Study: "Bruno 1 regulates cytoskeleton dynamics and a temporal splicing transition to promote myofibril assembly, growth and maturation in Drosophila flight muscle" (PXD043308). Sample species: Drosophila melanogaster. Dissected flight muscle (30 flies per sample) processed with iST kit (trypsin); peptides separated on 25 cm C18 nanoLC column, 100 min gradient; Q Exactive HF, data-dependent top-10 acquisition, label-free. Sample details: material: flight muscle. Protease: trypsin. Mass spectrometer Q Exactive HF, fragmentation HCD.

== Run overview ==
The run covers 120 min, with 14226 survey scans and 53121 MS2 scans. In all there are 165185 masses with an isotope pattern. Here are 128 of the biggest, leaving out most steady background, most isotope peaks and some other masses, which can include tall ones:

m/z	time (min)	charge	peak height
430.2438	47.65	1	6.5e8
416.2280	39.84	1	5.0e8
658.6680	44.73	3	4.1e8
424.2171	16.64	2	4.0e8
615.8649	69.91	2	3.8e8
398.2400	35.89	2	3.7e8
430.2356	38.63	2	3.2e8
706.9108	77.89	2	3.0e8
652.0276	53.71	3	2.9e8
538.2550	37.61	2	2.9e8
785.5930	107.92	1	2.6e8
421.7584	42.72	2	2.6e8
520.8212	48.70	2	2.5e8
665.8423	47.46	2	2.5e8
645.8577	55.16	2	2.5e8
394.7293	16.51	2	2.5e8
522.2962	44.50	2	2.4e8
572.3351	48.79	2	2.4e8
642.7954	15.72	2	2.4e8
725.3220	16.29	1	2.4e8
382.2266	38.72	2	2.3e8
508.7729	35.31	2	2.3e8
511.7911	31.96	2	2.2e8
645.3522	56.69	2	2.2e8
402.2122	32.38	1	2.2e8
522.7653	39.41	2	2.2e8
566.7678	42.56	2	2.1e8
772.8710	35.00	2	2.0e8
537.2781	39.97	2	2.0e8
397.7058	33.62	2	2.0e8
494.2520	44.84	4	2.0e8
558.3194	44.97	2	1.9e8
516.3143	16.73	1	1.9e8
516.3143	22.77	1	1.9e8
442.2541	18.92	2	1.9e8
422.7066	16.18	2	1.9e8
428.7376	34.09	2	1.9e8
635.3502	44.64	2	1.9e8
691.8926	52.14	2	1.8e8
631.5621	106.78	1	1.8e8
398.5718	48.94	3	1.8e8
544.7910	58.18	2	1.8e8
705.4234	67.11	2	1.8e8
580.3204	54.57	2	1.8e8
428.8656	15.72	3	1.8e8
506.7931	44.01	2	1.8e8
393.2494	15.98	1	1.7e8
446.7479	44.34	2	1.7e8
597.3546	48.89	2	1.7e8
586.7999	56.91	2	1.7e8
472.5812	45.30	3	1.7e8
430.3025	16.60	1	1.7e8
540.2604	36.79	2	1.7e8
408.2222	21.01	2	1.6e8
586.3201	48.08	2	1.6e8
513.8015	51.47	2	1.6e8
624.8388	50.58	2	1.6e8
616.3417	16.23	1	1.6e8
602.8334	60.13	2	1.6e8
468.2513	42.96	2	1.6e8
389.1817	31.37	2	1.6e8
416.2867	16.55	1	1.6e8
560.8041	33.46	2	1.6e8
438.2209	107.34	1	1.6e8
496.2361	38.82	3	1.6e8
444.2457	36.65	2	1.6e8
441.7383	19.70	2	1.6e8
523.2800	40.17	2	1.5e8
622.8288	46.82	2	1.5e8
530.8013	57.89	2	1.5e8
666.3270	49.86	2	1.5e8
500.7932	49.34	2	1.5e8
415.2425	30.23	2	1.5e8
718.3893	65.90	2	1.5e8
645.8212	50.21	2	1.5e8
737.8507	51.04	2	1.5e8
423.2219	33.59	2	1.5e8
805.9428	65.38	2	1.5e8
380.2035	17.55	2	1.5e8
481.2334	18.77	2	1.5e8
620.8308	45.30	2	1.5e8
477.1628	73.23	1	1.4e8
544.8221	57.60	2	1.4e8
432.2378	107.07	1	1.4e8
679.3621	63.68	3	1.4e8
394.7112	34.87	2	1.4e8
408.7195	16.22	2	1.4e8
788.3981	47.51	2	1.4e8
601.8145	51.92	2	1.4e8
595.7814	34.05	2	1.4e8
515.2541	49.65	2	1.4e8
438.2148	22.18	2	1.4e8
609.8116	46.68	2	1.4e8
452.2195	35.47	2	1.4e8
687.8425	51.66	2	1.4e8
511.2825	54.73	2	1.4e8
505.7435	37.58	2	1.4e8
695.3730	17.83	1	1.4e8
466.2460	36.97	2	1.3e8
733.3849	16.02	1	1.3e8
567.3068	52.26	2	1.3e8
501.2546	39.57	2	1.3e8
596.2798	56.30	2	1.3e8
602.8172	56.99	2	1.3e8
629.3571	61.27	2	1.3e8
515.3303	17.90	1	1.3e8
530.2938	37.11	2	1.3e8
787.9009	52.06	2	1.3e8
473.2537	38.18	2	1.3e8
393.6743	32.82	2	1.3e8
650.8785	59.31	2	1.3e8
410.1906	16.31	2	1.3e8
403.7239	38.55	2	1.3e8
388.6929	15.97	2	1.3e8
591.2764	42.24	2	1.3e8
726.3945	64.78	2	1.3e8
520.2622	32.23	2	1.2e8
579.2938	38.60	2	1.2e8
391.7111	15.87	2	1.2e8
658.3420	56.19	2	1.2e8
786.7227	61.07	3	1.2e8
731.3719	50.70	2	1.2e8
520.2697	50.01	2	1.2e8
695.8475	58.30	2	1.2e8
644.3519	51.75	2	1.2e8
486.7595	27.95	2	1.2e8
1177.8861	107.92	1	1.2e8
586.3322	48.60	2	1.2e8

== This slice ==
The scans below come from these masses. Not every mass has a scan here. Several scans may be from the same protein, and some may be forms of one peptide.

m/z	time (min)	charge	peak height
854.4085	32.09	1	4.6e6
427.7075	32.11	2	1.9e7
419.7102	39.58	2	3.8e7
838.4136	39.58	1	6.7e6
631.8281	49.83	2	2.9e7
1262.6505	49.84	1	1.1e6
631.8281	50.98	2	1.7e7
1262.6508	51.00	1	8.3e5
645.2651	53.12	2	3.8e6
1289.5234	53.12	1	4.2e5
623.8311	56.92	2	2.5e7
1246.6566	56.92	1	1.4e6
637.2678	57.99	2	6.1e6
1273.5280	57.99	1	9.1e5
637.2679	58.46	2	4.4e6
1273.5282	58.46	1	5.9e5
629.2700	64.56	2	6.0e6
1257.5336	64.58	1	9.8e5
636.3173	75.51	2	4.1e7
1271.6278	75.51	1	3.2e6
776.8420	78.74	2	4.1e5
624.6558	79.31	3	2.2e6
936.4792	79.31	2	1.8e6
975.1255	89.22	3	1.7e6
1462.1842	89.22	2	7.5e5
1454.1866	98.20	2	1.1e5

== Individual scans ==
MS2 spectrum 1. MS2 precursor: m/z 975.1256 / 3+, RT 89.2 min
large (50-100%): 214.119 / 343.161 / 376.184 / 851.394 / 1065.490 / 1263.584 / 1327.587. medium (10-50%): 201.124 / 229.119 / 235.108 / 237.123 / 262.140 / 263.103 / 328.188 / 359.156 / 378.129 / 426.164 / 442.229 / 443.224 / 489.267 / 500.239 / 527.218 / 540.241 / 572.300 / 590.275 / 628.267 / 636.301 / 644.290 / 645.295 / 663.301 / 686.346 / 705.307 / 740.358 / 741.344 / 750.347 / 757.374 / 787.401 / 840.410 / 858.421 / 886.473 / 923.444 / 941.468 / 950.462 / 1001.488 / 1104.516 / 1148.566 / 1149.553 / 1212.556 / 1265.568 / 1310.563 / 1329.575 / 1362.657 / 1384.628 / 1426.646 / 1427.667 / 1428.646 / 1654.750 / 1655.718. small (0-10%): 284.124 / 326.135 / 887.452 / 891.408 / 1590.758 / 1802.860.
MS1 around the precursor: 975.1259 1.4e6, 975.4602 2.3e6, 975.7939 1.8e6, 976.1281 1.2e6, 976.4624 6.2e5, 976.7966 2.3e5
Annotated peaks:
201.124 internal-VT
214.119 b2
229.119 internal-VE
235.108 internal-FD-CO
262.140 y2
263.103 internal-FD
326.135 b3-NH3
328.188 internal-VEV
343.161 b3
359.156 y3-NH3
376.184 y3
378.129 internal-DFD
426.164 internal-YFD
442.229 b4
489.267 y4
527.218 internal-TYFD
572.300 y5-CH4SO
636.301 y5
644.290 b6
686.346 y6-CH4SO
750.347 y6
757.374 b7
840.410 b8-H2O
851.394 y7
858.421 b8
941.468 b9-H2O
950.462 y8
1001.488 y9-CH4SO
1065.490 y9
1104.516 b10-H2O
1148.566 y10-CH4SO
1212.556 y10
1263.584 y11-CH4SO
1310.563 y11-NH3
1327.587 y11
1362.657 y12-CH4SO
1384.628 b12
1426.646 y12
1590.758 y14-CH4SO
1654.750 y14
Potential peptides: {"NVEVSDLTTYFDLVDFDVTNM(ox)LNDK": 0.99}
Source protein: Larval serum protein 1 beta chain (Lsp1beta, P11996)

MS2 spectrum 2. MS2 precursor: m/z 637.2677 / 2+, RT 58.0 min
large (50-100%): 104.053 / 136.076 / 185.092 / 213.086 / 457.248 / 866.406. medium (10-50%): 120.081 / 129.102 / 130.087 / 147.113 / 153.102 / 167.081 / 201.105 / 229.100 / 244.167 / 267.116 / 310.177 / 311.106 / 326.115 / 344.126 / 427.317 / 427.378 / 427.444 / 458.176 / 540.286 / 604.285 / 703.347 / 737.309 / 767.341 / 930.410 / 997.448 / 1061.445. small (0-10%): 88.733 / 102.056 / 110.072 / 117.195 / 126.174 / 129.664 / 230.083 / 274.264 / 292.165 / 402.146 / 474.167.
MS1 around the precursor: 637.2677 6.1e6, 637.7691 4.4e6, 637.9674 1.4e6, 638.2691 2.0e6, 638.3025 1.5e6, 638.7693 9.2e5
Annotated peaks:
104.053 Imm-M
120.081 Imm-F
129.102 y1-H2O
130.087 y1-NH3
136.076 Imm-Y
147.113 y1
185.092 a2
201.105 internal-PM-CO
213.086 b2
229.100 internal-PM
292.165 y2-H2O
310.177 y2
311.106 internal-YM(ox)
326.115 b3-H2O
344.126 b3
457.248 y3
458.176 internal-MYY
474.167 internal-YYM(ox)
540.286 y4-CH4SO
604.285 y4
703.347 y5-CH4SO
767.341 y5
866.406 y6-CH4SO
930.410 y6
997.448 y7-CH4SO
1061.445 y7
Potential peptides: {"DPMYYM(ox)FYK": 0.99}
Source protein: Larval serum protein 1 beta chain (Lsp1beta, P11996)

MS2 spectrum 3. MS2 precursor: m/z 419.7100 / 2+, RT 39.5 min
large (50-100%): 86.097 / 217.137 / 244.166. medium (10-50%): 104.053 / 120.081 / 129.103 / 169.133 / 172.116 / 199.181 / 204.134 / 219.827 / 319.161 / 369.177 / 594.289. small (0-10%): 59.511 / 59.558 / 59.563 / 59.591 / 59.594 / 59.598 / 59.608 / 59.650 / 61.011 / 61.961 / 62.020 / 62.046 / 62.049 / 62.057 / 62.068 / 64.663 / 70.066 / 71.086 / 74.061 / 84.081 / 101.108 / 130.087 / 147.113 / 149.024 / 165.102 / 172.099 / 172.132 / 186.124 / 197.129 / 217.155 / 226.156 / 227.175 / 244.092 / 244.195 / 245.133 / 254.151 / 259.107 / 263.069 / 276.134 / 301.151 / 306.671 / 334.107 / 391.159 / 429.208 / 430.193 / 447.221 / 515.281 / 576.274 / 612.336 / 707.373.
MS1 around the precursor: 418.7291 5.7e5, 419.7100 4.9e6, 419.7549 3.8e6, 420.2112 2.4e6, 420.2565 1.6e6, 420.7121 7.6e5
Annotated peaks:
84.081 Imm-K-NH3
86.097 Imm-L/I
101.108 Imm-K
104.053 Imm-M
120.081 Imm-F
129.103 y1-H2O
130.087 y1-NH3
147.113 y1
186.124 y2-H2O
204.134 y2
217.137 a2
244.092 internal-QD
245.133 b2
276.134 internal-FQ
301.151 y3-H2O
319.161 y3
391.159 internal-FQD
429.208 y4-H2O
430.193 y4-NH3
447.221 y4
576.274 y5-H2O
594.289 y5
707.373 y6
Potential peptides: {"MIFQDGK": 0.99}
Source protein: Larval serum protein 1 beta chain (Lsp1beta, P11996)

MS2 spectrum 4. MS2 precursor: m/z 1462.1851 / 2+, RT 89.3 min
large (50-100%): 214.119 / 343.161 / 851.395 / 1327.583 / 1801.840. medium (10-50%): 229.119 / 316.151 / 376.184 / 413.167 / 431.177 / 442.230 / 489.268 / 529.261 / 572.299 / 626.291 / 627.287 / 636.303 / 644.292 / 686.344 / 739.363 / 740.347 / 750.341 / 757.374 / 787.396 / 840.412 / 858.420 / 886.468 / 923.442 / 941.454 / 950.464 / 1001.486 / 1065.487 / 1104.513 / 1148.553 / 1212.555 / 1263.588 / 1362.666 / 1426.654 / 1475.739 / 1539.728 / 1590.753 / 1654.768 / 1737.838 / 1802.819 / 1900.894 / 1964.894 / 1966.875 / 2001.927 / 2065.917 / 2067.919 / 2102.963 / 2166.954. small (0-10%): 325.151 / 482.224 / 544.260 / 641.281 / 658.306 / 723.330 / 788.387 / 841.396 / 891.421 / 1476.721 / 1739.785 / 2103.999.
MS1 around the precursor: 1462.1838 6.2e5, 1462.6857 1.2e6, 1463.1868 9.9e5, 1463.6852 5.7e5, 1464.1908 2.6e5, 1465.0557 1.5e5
Same neutral mass as scan 1, in a different charge state and at about the same time. The peaks in common include scan 1's y6, y7, y8, y9, y10, y11, y12 and y14.
Annotated peaks:
214.119 b2
229.119 internal-VE
316.151 internal-EVS
325.151 b3-H2O
343.161 b3
376.184 y3
431.177 internal-EVSD
442.230 b4
489.268 y4
529.261 b5
636.303 y5
644.292 b6
686.344 y6-CH4SO
739.363 b7-H2O
740.347 b7-NH3
750.341 y6
757.374 b7
787.396 y7-CH4SO
840.412 b8-H2O
841.396 b8-NH3
851.395 y7
858.420 b8
886.468 y8-CH4SO
941.454 b9-H2O
950.464 y8
1001.486 y9-CH4SO
1065.487 y9
1104.513 b10-H2O
1148.553 y10-CH4SO
1212.555 y10
1263.588 y11-CH4SO
1327.583 y11
1426.654 y12
1475.739 y13-CH4SO
1539.728 y13
1654.768 y14
1737.838 y15-CH4SO
1801.840 y15
1900.894 y16-CH4SO
1964.894 y16
Potential peptides: {"NVEVSDLTTYFDLVDFDVTNM(ox)LNDK": 0.99}
Source protein: Larval serum protein 1 beta chain (Lsp1beta, P11996)

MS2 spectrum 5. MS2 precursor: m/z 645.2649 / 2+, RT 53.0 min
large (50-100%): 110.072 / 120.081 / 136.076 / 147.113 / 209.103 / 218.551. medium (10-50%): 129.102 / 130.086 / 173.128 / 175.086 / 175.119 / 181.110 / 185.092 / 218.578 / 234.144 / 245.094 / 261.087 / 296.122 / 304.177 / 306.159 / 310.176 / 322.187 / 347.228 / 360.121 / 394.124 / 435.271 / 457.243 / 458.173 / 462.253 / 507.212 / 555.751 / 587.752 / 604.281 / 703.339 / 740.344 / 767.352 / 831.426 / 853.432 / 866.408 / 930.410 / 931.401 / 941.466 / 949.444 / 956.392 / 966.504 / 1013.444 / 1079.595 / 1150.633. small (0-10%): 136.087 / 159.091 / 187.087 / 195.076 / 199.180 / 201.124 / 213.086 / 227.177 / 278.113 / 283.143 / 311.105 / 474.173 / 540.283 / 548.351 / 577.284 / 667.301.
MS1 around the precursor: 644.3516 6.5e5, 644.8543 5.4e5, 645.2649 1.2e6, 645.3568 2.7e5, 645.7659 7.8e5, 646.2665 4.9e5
Compared with scan 2, this peptide measures about 15.99 Da heavier. Shared peaks include that scan's b2, y1, y2, y3, y4, y5 and y6. Shifted by that mass: scan 2's b3 to 360.121.
Annotated peaks:
120.081 Imm-F
129.102 y1-H2O
130.086 y1-NH3
136.076 Imm-Y
147.113 y1
185.092 a2
195.076 b2-H2O
213.086 b2
296.122 b3-CH4SO
310.176 y2
360.121 b3
457.243 y3
458.173 internal-YM(ox)F
474.173 internal-M(ox)YY
540.283 y4-CH4SO
555.751 y8-CH4SO^2
587.752 y8^2
604.281 y4
767.352 y5
866.408 y6-CH4SO
930.410 y6
1013.444 y7-CH4SO
Potential peptides: {"DPM(ox)YYM(ox)FYK": 0.99}
Source protein: Larval serum protein 1 beta chain (Lsp1beta, P11996)
Probably co-isolated: HALIIYDDLSK/2 at m/z 644.35, with b2 209.103, y2 234.144, b3 322.187, y3 347.228, b4 435.271, y4 462.253, y5 577.284, y6 740.344, y7 853.432, y9 1079.595, y10 1150.633

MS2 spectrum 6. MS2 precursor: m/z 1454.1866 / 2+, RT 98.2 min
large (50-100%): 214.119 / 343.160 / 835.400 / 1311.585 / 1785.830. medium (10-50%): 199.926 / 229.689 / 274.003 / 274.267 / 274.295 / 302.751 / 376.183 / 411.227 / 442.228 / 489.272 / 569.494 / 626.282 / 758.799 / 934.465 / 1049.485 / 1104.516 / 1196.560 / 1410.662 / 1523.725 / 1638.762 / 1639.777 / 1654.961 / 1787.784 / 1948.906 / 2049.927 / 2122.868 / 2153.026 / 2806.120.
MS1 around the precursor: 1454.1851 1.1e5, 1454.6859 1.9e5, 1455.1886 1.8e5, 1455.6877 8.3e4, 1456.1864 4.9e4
Against scan 1, this peptide measures about 16.00 Da lighter. The peaks in common include that scan's b2, b3, b4, y3 and y4. Shifted by that mass: scan 1's y7 to 835.400, y8 to 934.465, y9 to 1049.485, y10 to 1196.560, y11 to 1311.585.
Annotated peaks:
214.119 b2
343.160 b3
376.183 y3
442.228 b4
489.272 y4
626.282 b6-H2O
835.400 y7
934.465 y8
1049.485 y9
1104.516 b10-H2O
1196.560 y10
1311.585 y11
1410.662 y12
1523.725 y13
1638.762 y14
1639.777 y14+i
1785.830 y15
1948.906 y16
2049.927 y17
Potential peptides: {"NVEVSDLTTYFDLVDFDVTNMLNDK": 0.99}
Source protein: Larval serum protein 1 beta chain (Lsp1beta, P11996)

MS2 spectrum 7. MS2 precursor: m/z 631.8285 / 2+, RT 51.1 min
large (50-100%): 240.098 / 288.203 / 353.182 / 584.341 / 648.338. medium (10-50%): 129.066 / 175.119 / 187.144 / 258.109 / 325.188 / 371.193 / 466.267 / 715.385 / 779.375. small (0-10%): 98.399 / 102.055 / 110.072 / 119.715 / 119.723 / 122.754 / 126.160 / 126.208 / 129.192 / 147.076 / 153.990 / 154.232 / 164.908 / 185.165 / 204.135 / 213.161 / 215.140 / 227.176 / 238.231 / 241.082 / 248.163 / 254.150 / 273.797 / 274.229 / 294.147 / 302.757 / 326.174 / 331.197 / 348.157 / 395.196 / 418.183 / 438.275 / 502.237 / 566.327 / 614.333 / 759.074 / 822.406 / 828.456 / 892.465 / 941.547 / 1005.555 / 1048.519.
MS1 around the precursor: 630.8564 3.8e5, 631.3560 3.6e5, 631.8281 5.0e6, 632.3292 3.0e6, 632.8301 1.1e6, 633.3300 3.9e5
Annotated peaks:
102.055 a1
227.176 internal-LL
240.098 b2-H2O
241.082 b2-NH3
254.150 internal-PGV
258.109 b2
294.147 y2
331.197 y3-CH4SO
348.157 internal-VTM(ox)
353.182 b3-H2O
371.193 b3
395.196 y3
466.267 b4-H2O
502.237 internal-PGVTM(ox)
584.341 y6-CH4SO
648.338 y6
715.385 y7-CH4SO
779.375 y7
892.465 y8
941.547 y9-CH4SO
1005.555 y9
Potential peptides: {"EQLLMPGVTM(ox)K": 0.99}
Source protein: Larval serum protein 1 beta chain (Lsp1beta, P11996)

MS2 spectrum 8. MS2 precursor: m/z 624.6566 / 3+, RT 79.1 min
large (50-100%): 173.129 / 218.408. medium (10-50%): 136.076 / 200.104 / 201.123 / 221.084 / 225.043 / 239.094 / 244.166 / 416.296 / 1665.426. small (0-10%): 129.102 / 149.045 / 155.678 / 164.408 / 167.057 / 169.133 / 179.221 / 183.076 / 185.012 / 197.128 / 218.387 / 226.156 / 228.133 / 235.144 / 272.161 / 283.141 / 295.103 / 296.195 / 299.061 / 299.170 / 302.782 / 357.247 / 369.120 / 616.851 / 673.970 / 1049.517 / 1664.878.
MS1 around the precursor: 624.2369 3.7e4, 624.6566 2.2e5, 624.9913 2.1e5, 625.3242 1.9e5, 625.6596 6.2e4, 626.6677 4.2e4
Annotated peaks:
129.102 y1-H2O
136.076 Imm-Y
173.129 a2
201.123 b2
226.156 y2-H2O
244.166 y2
272.161 b3
299.170 internal-AQV
357.247 y3
Potential peptides: {"SIAQVYFQFMHYLPK": 0.90}
Source protein: Larval serum protein 1 beta chain (Lsp1beta, P11996)

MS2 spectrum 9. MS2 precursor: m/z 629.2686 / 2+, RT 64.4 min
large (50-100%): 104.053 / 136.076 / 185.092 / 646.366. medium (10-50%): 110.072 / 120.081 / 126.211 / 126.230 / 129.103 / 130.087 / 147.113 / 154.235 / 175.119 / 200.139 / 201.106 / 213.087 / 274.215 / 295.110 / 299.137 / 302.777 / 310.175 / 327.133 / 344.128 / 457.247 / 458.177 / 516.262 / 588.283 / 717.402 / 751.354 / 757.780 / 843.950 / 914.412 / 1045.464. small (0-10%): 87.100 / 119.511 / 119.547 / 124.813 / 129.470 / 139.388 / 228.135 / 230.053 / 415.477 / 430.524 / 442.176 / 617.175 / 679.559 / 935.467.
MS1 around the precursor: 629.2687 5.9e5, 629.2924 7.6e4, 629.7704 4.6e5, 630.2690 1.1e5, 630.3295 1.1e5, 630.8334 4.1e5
Compared with scan 2, this peptide measures about 16.00 Da lighter. Recurring here: scan 2's b2, b3, y1, y2 and y3. Shifted by that mass: that scan's y4 to 588.283, y5 to 751.354, y6 to 914.412, y7 to 1045.464.
Annotated peaks:
104.053 Imm-M
120.081 Imm-F
129.103 y1-H2O
130.087 y1-NH3
136.076 Imm-Y
147.113 y1
185.092 a2
213.087 b2
295.110 internal-MY
299.137 internal-YY-CO
310.175 y2
327.133 internal-YY
344.128 b3
457.247 y3
458.177 internal-MYY
588.283 y4
751.354 y5
914.412 y6
1045.464 y7
Potential peptides: {"DPMYYMFYK": 0.99}
Source protein: Larval serum protein 1 beta chain (Lsp1beta, P11996)

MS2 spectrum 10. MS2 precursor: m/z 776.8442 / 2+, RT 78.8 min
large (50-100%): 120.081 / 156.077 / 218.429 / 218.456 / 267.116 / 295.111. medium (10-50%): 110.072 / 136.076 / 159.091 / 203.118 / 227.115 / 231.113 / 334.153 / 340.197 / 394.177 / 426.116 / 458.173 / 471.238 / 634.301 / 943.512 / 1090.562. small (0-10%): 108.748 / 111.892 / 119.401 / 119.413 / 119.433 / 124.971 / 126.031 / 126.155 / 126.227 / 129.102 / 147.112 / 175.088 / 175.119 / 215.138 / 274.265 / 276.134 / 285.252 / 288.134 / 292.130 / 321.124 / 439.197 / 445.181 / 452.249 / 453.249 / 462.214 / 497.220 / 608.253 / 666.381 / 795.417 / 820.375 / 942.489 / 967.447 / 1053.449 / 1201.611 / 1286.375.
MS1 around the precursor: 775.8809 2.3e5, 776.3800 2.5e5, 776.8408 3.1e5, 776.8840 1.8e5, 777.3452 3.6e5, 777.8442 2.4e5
Annotated peaks:
110.072 Imm-H
120.081 Imm-F
136.076 Imm-Y
156.077 y1
159.091 Imm-W
227.115 y2
231.113 b2-CH4SO
267.116 a2
276.134 internal-QF
292.130 internal-YQ
295.111 b2
334.153 internal-FW
340.197 y3
394.177 b3-CH4SO
439.197 internal-FYQ
458.173 b3
462.214 internal-QFW
471.238 y4
497.220 internal-FWY
634.301 y5
820.375 y6
967.447 y7
Potential peptides: {"M(ox)FYQFWYMLAH": 0.99}
Source protein: Larval serum protein 1 beta chain (Lsp1beta, P11996)

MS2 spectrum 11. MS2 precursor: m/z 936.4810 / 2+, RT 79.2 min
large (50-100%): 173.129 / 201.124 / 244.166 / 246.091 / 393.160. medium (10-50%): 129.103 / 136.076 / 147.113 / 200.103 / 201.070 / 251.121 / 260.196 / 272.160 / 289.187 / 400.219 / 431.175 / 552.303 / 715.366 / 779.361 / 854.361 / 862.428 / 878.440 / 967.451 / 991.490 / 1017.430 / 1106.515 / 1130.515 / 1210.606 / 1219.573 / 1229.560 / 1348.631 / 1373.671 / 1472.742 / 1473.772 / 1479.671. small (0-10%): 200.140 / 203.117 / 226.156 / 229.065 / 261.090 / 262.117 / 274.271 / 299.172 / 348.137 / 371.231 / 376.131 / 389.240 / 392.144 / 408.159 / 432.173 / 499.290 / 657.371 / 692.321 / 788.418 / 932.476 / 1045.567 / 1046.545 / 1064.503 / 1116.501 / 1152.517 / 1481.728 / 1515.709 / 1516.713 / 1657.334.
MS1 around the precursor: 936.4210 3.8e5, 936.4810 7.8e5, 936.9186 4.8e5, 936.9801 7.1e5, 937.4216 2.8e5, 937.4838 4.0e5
Same neutral mass as scan 8, in a different charge state and at about the same time. Recurring here: scan 8's b2, b3 and y2.
Annotated peaks:
129.103 y1-H2O
136.076 Imm-Y
147.113 y1
173.129 a2
201.124 b2
226.156 y2-H2O
244.166 y2
272.160 b3
299.172 internal-AQV
400.219 b4
432.173 internal-MHY
499.290 b5
657.371 y5
788.418 y6
1210.606 y9
1373.671 y10
1472.742 y11
1515.709 b12
1516.713 b12+i
Potential peptides: {"SIAQVYFQFMHYLPK": 0.99}
Source protein: Larval serum protein 1 beta chain (Lsp1beta, P11996)
Probably co-isolated: MNFMEIDEFYYELK/2 at m/z 936.42, with b2 246.091, y2 260.196, y3 389.240, b3 393.160, y4 552.303, y5 715.366, y10 1348.631, y11 1479.671

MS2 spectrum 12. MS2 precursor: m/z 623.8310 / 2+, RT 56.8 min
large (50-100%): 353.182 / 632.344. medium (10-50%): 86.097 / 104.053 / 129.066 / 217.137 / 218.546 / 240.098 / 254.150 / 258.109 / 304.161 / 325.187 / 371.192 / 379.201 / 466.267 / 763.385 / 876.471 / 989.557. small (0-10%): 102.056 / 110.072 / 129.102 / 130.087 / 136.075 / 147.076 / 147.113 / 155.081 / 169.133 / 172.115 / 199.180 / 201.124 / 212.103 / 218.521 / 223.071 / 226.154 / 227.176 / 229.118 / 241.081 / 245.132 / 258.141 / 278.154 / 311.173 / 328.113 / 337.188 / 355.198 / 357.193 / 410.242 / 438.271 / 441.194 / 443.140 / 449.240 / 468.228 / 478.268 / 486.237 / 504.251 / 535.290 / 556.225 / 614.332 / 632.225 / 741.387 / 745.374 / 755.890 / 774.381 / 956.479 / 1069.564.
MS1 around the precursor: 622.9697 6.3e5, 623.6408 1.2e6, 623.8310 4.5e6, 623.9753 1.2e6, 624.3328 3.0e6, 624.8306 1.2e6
Compared with scan 7, the neutral mass is about 15.99 Da lighter. Shared peaks include scan 7's b2 and b3. Shifted by that mass: that scan's y2 to 278.154, y3 to 379.201, y6 to 632.344, y7 to 763.385, y8 to 876.471.
Annotated peaks:
86.097 Imm-L/I
102.056 a1
104.053 Imm-M
129.102 y1-H2O
130.087 y1-NH3
147.113 y1
155.081 internal-PG
199.180 internal-LL-CO
201.124 internal-VT
217.137 internal-LM-CO
227.176 internal-LL
240.098 b2-H2O
241.081 b2-NH3
245.132 internal-LM
254.150 internal-PGV
258.109 b2
278.154 y2
353.182 b3-H2O
355.198 internal-PGVT
371.192 b3
379.201 y3
466.267 b4-H2O
478.268 y4
486.237 internal-PGVTM
535.290 y5
614.332 y6-H2O
632.344 y6
745.374 y7-H2O
763.385 y7
876.471 y8
989.557 y9
Potential peptides: {"EQLLMPGVTMK": 0.99}
Source protein: Larval serum protein 1 beta chain (Lsp1beta, P11996)

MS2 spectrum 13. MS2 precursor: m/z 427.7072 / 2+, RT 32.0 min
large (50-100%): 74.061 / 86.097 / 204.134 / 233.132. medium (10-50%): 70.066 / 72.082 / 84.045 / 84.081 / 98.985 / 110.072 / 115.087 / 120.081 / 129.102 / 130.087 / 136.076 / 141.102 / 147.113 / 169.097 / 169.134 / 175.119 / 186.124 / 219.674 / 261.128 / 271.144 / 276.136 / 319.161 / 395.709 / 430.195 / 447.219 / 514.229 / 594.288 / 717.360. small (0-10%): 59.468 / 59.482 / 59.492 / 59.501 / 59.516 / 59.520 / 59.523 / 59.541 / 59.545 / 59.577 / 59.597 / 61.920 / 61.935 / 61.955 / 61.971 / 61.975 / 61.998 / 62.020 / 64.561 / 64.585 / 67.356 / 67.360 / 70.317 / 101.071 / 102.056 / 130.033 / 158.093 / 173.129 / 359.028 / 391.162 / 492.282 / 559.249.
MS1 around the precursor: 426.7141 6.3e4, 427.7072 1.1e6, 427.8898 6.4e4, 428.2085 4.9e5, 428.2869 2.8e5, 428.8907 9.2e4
Compared with scan 3, the neutral mass is about 15.99 Da heavier. Recurring here: that scan's y1, y2, y3, y4 and y5. Shifted by that mass: scan 3's b2 to 261.128.
Annotated peaks:
84.045 Imm-Q-NH3
84.081 Imm-K-NH3
86.097 Imm-L/I
101.071 Imm-Q
120.081 Imm-F
129.102 y1-H2O
130.087 y1-NH3
147.113 y1
186.124 y2-H2O
204.134 y2
233.132 a2
261.128 b2
319.161 y3
391.162 internal-FQD
395.709 precursor-CH4SO^2
430.195 y4-NH3
447.219 y4
594.288 y5
Potential peptides: {"M(ox)IFQDGK": 0.99}
Source protein: Larval serum protein 1 beta chain (Lsp1beta, P11996)

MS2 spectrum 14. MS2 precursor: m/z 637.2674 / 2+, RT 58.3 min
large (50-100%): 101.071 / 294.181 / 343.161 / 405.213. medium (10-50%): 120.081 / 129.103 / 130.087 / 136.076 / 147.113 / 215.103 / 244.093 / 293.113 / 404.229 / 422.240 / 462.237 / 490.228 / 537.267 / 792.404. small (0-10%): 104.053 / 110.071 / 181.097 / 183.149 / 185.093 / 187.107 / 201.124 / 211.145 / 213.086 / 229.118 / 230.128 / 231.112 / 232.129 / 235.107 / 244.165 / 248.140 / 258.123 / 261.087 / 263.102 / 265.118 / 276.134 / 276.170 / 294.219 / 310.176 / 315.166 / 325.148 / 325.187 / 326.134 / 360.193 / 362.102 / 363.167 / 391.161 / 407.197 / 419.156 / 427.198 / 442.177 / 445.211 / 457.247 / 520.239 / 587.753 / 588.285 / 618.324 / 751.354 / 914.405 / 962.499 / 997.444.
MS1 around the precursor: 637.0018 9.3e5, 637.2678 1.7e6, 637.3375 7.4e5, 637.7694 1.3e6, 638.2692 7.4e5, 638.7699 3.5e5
Same precursor as scan 2 and at about the same time. A modification may sit on another residue here, which would move the fragments between the two sites. Shared peaks include that scan's b2, y1, y2 and y3.
Annotated peaks:
104.053 Imm-M
120.081 Imm-F
129.103 y1-H2O
130.087 y1-NH3
136.076 Imm-Y
147.113 y1
185.093 a2
213.086 b2
310.176 y2
457.247 y3
588.285 y4
751.354 y5
914.405 y6
997.444 y7-CH4SO
Potential peptides: {"DPM(ox)YYMFYK": 0.99}
Source protein: Larval serum protein 1 beta chain (Lsp1beta, P11996)

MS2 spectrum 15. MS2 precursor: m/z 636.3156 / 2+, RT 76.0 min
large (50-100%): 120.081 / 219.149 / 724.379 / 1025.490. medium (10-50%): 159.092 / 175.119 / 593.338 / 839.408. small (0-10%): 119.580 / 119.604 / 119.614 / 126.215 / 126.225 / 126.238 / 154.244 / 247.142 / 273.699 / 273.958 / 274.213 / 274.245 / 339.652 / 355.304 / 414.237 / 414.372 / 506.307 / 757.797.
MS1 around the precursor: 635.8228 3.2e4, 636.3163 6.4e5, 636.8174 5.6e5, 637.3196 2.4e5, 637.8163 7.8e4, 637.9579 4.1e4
Annotated peaks:
120.081 Imm-F
159.092 Imm-W
175.119 y1
219.149 a2
247.142 b2
506.307 y4
593.338 y5
724.379 y6
839.408 y7
1025.490 y8
Potential peptides: {"FVWDMSLFAR": 0.99}
Source protein: Larval serum protein 1 beta chain (Lsp1beta, P11996)

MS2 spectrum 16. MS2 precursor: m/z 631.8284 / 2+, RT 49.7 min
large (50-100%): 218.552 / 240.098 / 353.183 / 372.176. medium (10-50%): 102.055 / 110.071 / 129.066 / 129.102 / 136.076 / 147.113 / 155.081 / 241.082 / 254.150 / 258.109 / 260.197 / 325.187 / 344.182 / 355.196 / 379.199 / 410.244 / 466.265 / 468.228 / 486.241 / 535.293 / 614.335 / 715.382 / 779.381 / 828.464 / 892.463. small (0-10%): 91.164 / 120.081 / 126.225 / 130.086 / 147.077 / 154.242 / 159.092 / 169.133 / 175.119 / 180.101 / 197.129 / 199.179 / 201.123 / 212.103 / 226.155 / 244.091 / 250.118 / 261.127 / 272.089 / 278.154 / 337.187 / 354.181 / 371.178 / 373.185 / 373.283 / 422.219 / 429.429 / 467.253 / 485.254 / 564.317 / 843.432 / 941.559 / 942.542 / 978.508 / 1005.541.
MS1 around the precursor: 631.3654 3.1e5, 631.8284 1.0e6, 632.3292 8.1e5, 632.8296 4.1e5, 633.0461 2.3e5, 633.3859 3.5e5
The same precursor as scan 7. A modification may sit on another residue here, which would move the fragments between the two sites. Recurring here: scan 7's b2, y7, y8 and y9.
Annotated peaks:
102.055 a1
129.102 y1-H2O
130.086 y1-NH3
147.113 y1
240.098 b2-H2O
241.082 b2-NH3
254.150 internal-PGV
258.109 b2
261.127 y2-NH3
278.154 y2
353.183 b3-H2O
355.196 internal-PGVT
379.199 y3
466.265 b4-H2O
467.253 b4-NH3
486.241 internal-PGVTM
535.293 y5
614.335 y6-H2O
715.382 y7-CH4SO
779.381 y7
828.464 y8-CH4SO
892.463 y8
1005.541 y9
Potential peptides: {"EQLLM(ox)PGVTMK": 0.99}
Source protein: Larval serum protein 1 beta chain (Lsp1beta, P11996)

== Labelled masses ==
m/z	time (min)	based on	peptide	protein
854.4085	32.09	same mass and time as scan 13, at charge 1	M(ox)IFQDGK	Lsp1beta
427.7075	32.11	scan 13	M(ox)IFQDGK	Lsp1beta
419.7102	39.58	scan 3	MIFQDGK	Lsp1beta
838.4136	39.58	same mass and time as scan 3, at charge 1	MIFQDGK	Lsp1beta
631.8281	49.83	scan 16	EQLLM(ox)PGVTMK	Lsp1beta
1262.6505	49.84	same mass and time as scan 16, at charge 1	EQLLM(ox)PGVTMK	Lsp1beta
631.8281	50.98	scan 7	EQLLMPGVTM(ox)K	Lsp1beta
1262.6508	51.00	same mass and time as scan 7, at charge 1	EQLLMPGVTM(ox)K	Lsp1beta
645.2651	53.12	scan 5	DPM(ox)YYM(ox)FYK	Lsp1beta
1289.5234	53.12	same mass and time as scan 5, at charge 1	DPM(ox)YYM(ox)FYK	Lsp1beta
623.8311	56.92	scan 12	EQLLMPGVTMK	Lsp1beta
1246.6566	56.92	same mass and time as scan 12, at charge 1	EQLLMPGVTMK	Lsp1beta
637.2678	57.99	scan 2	DPMYYM(ox)FYK	Lsp1beta
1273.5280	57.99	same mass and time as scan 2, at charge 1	DPMYYM(ox)FYK	Lsp1beta
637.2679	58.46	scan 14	DPM(ox)YYMFYK	Lsp1beta
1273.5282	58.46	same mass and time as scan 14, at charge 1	DPM(ox)YYMFYK	Lsp1beta
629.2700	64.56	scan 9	DPMYYMFYK	Lsp1beta
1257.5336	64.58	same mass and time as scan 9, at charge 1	DPMYYMFYK	Lsp1beta
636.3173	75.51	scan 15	FVWDMSLFAR	Lsp1beta
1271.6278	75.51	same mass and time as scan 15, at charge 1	FVWDMSLFAR	Lsp1beta
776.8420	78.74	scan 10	M(ox)FYQFWYMLAH	Lsp1beta
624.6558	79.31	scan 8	SIAQVYFQFMHYLPK	Lsp1beta
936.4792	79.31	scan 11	SIAQVYFQFMHYLPK	Lsp1beta
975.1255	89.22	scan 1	NVEVSDLTTYFDLVDFDVTNM(ox)LNDK	Lsp1beta
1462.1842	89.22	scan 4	NVEVSDLTTYFDLVDFDVTNM(ox)LNDK	Lsp1beta
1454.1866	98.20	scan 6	NVEVSDLTTYFDLVDFDVTNMLNDK	Lsp1beta

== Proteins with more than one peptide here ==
- Scans 1, 2, 3, 4, 5, 6, 7, 8, 9, 10, 11, 12, 13, 14, 15 and 16: 7 peptides of Larval serum protein 1 beta chain (Lsp1beta, P11996). These scans cover residues 445-455, 482-505 and 509-561 of its 789 residues.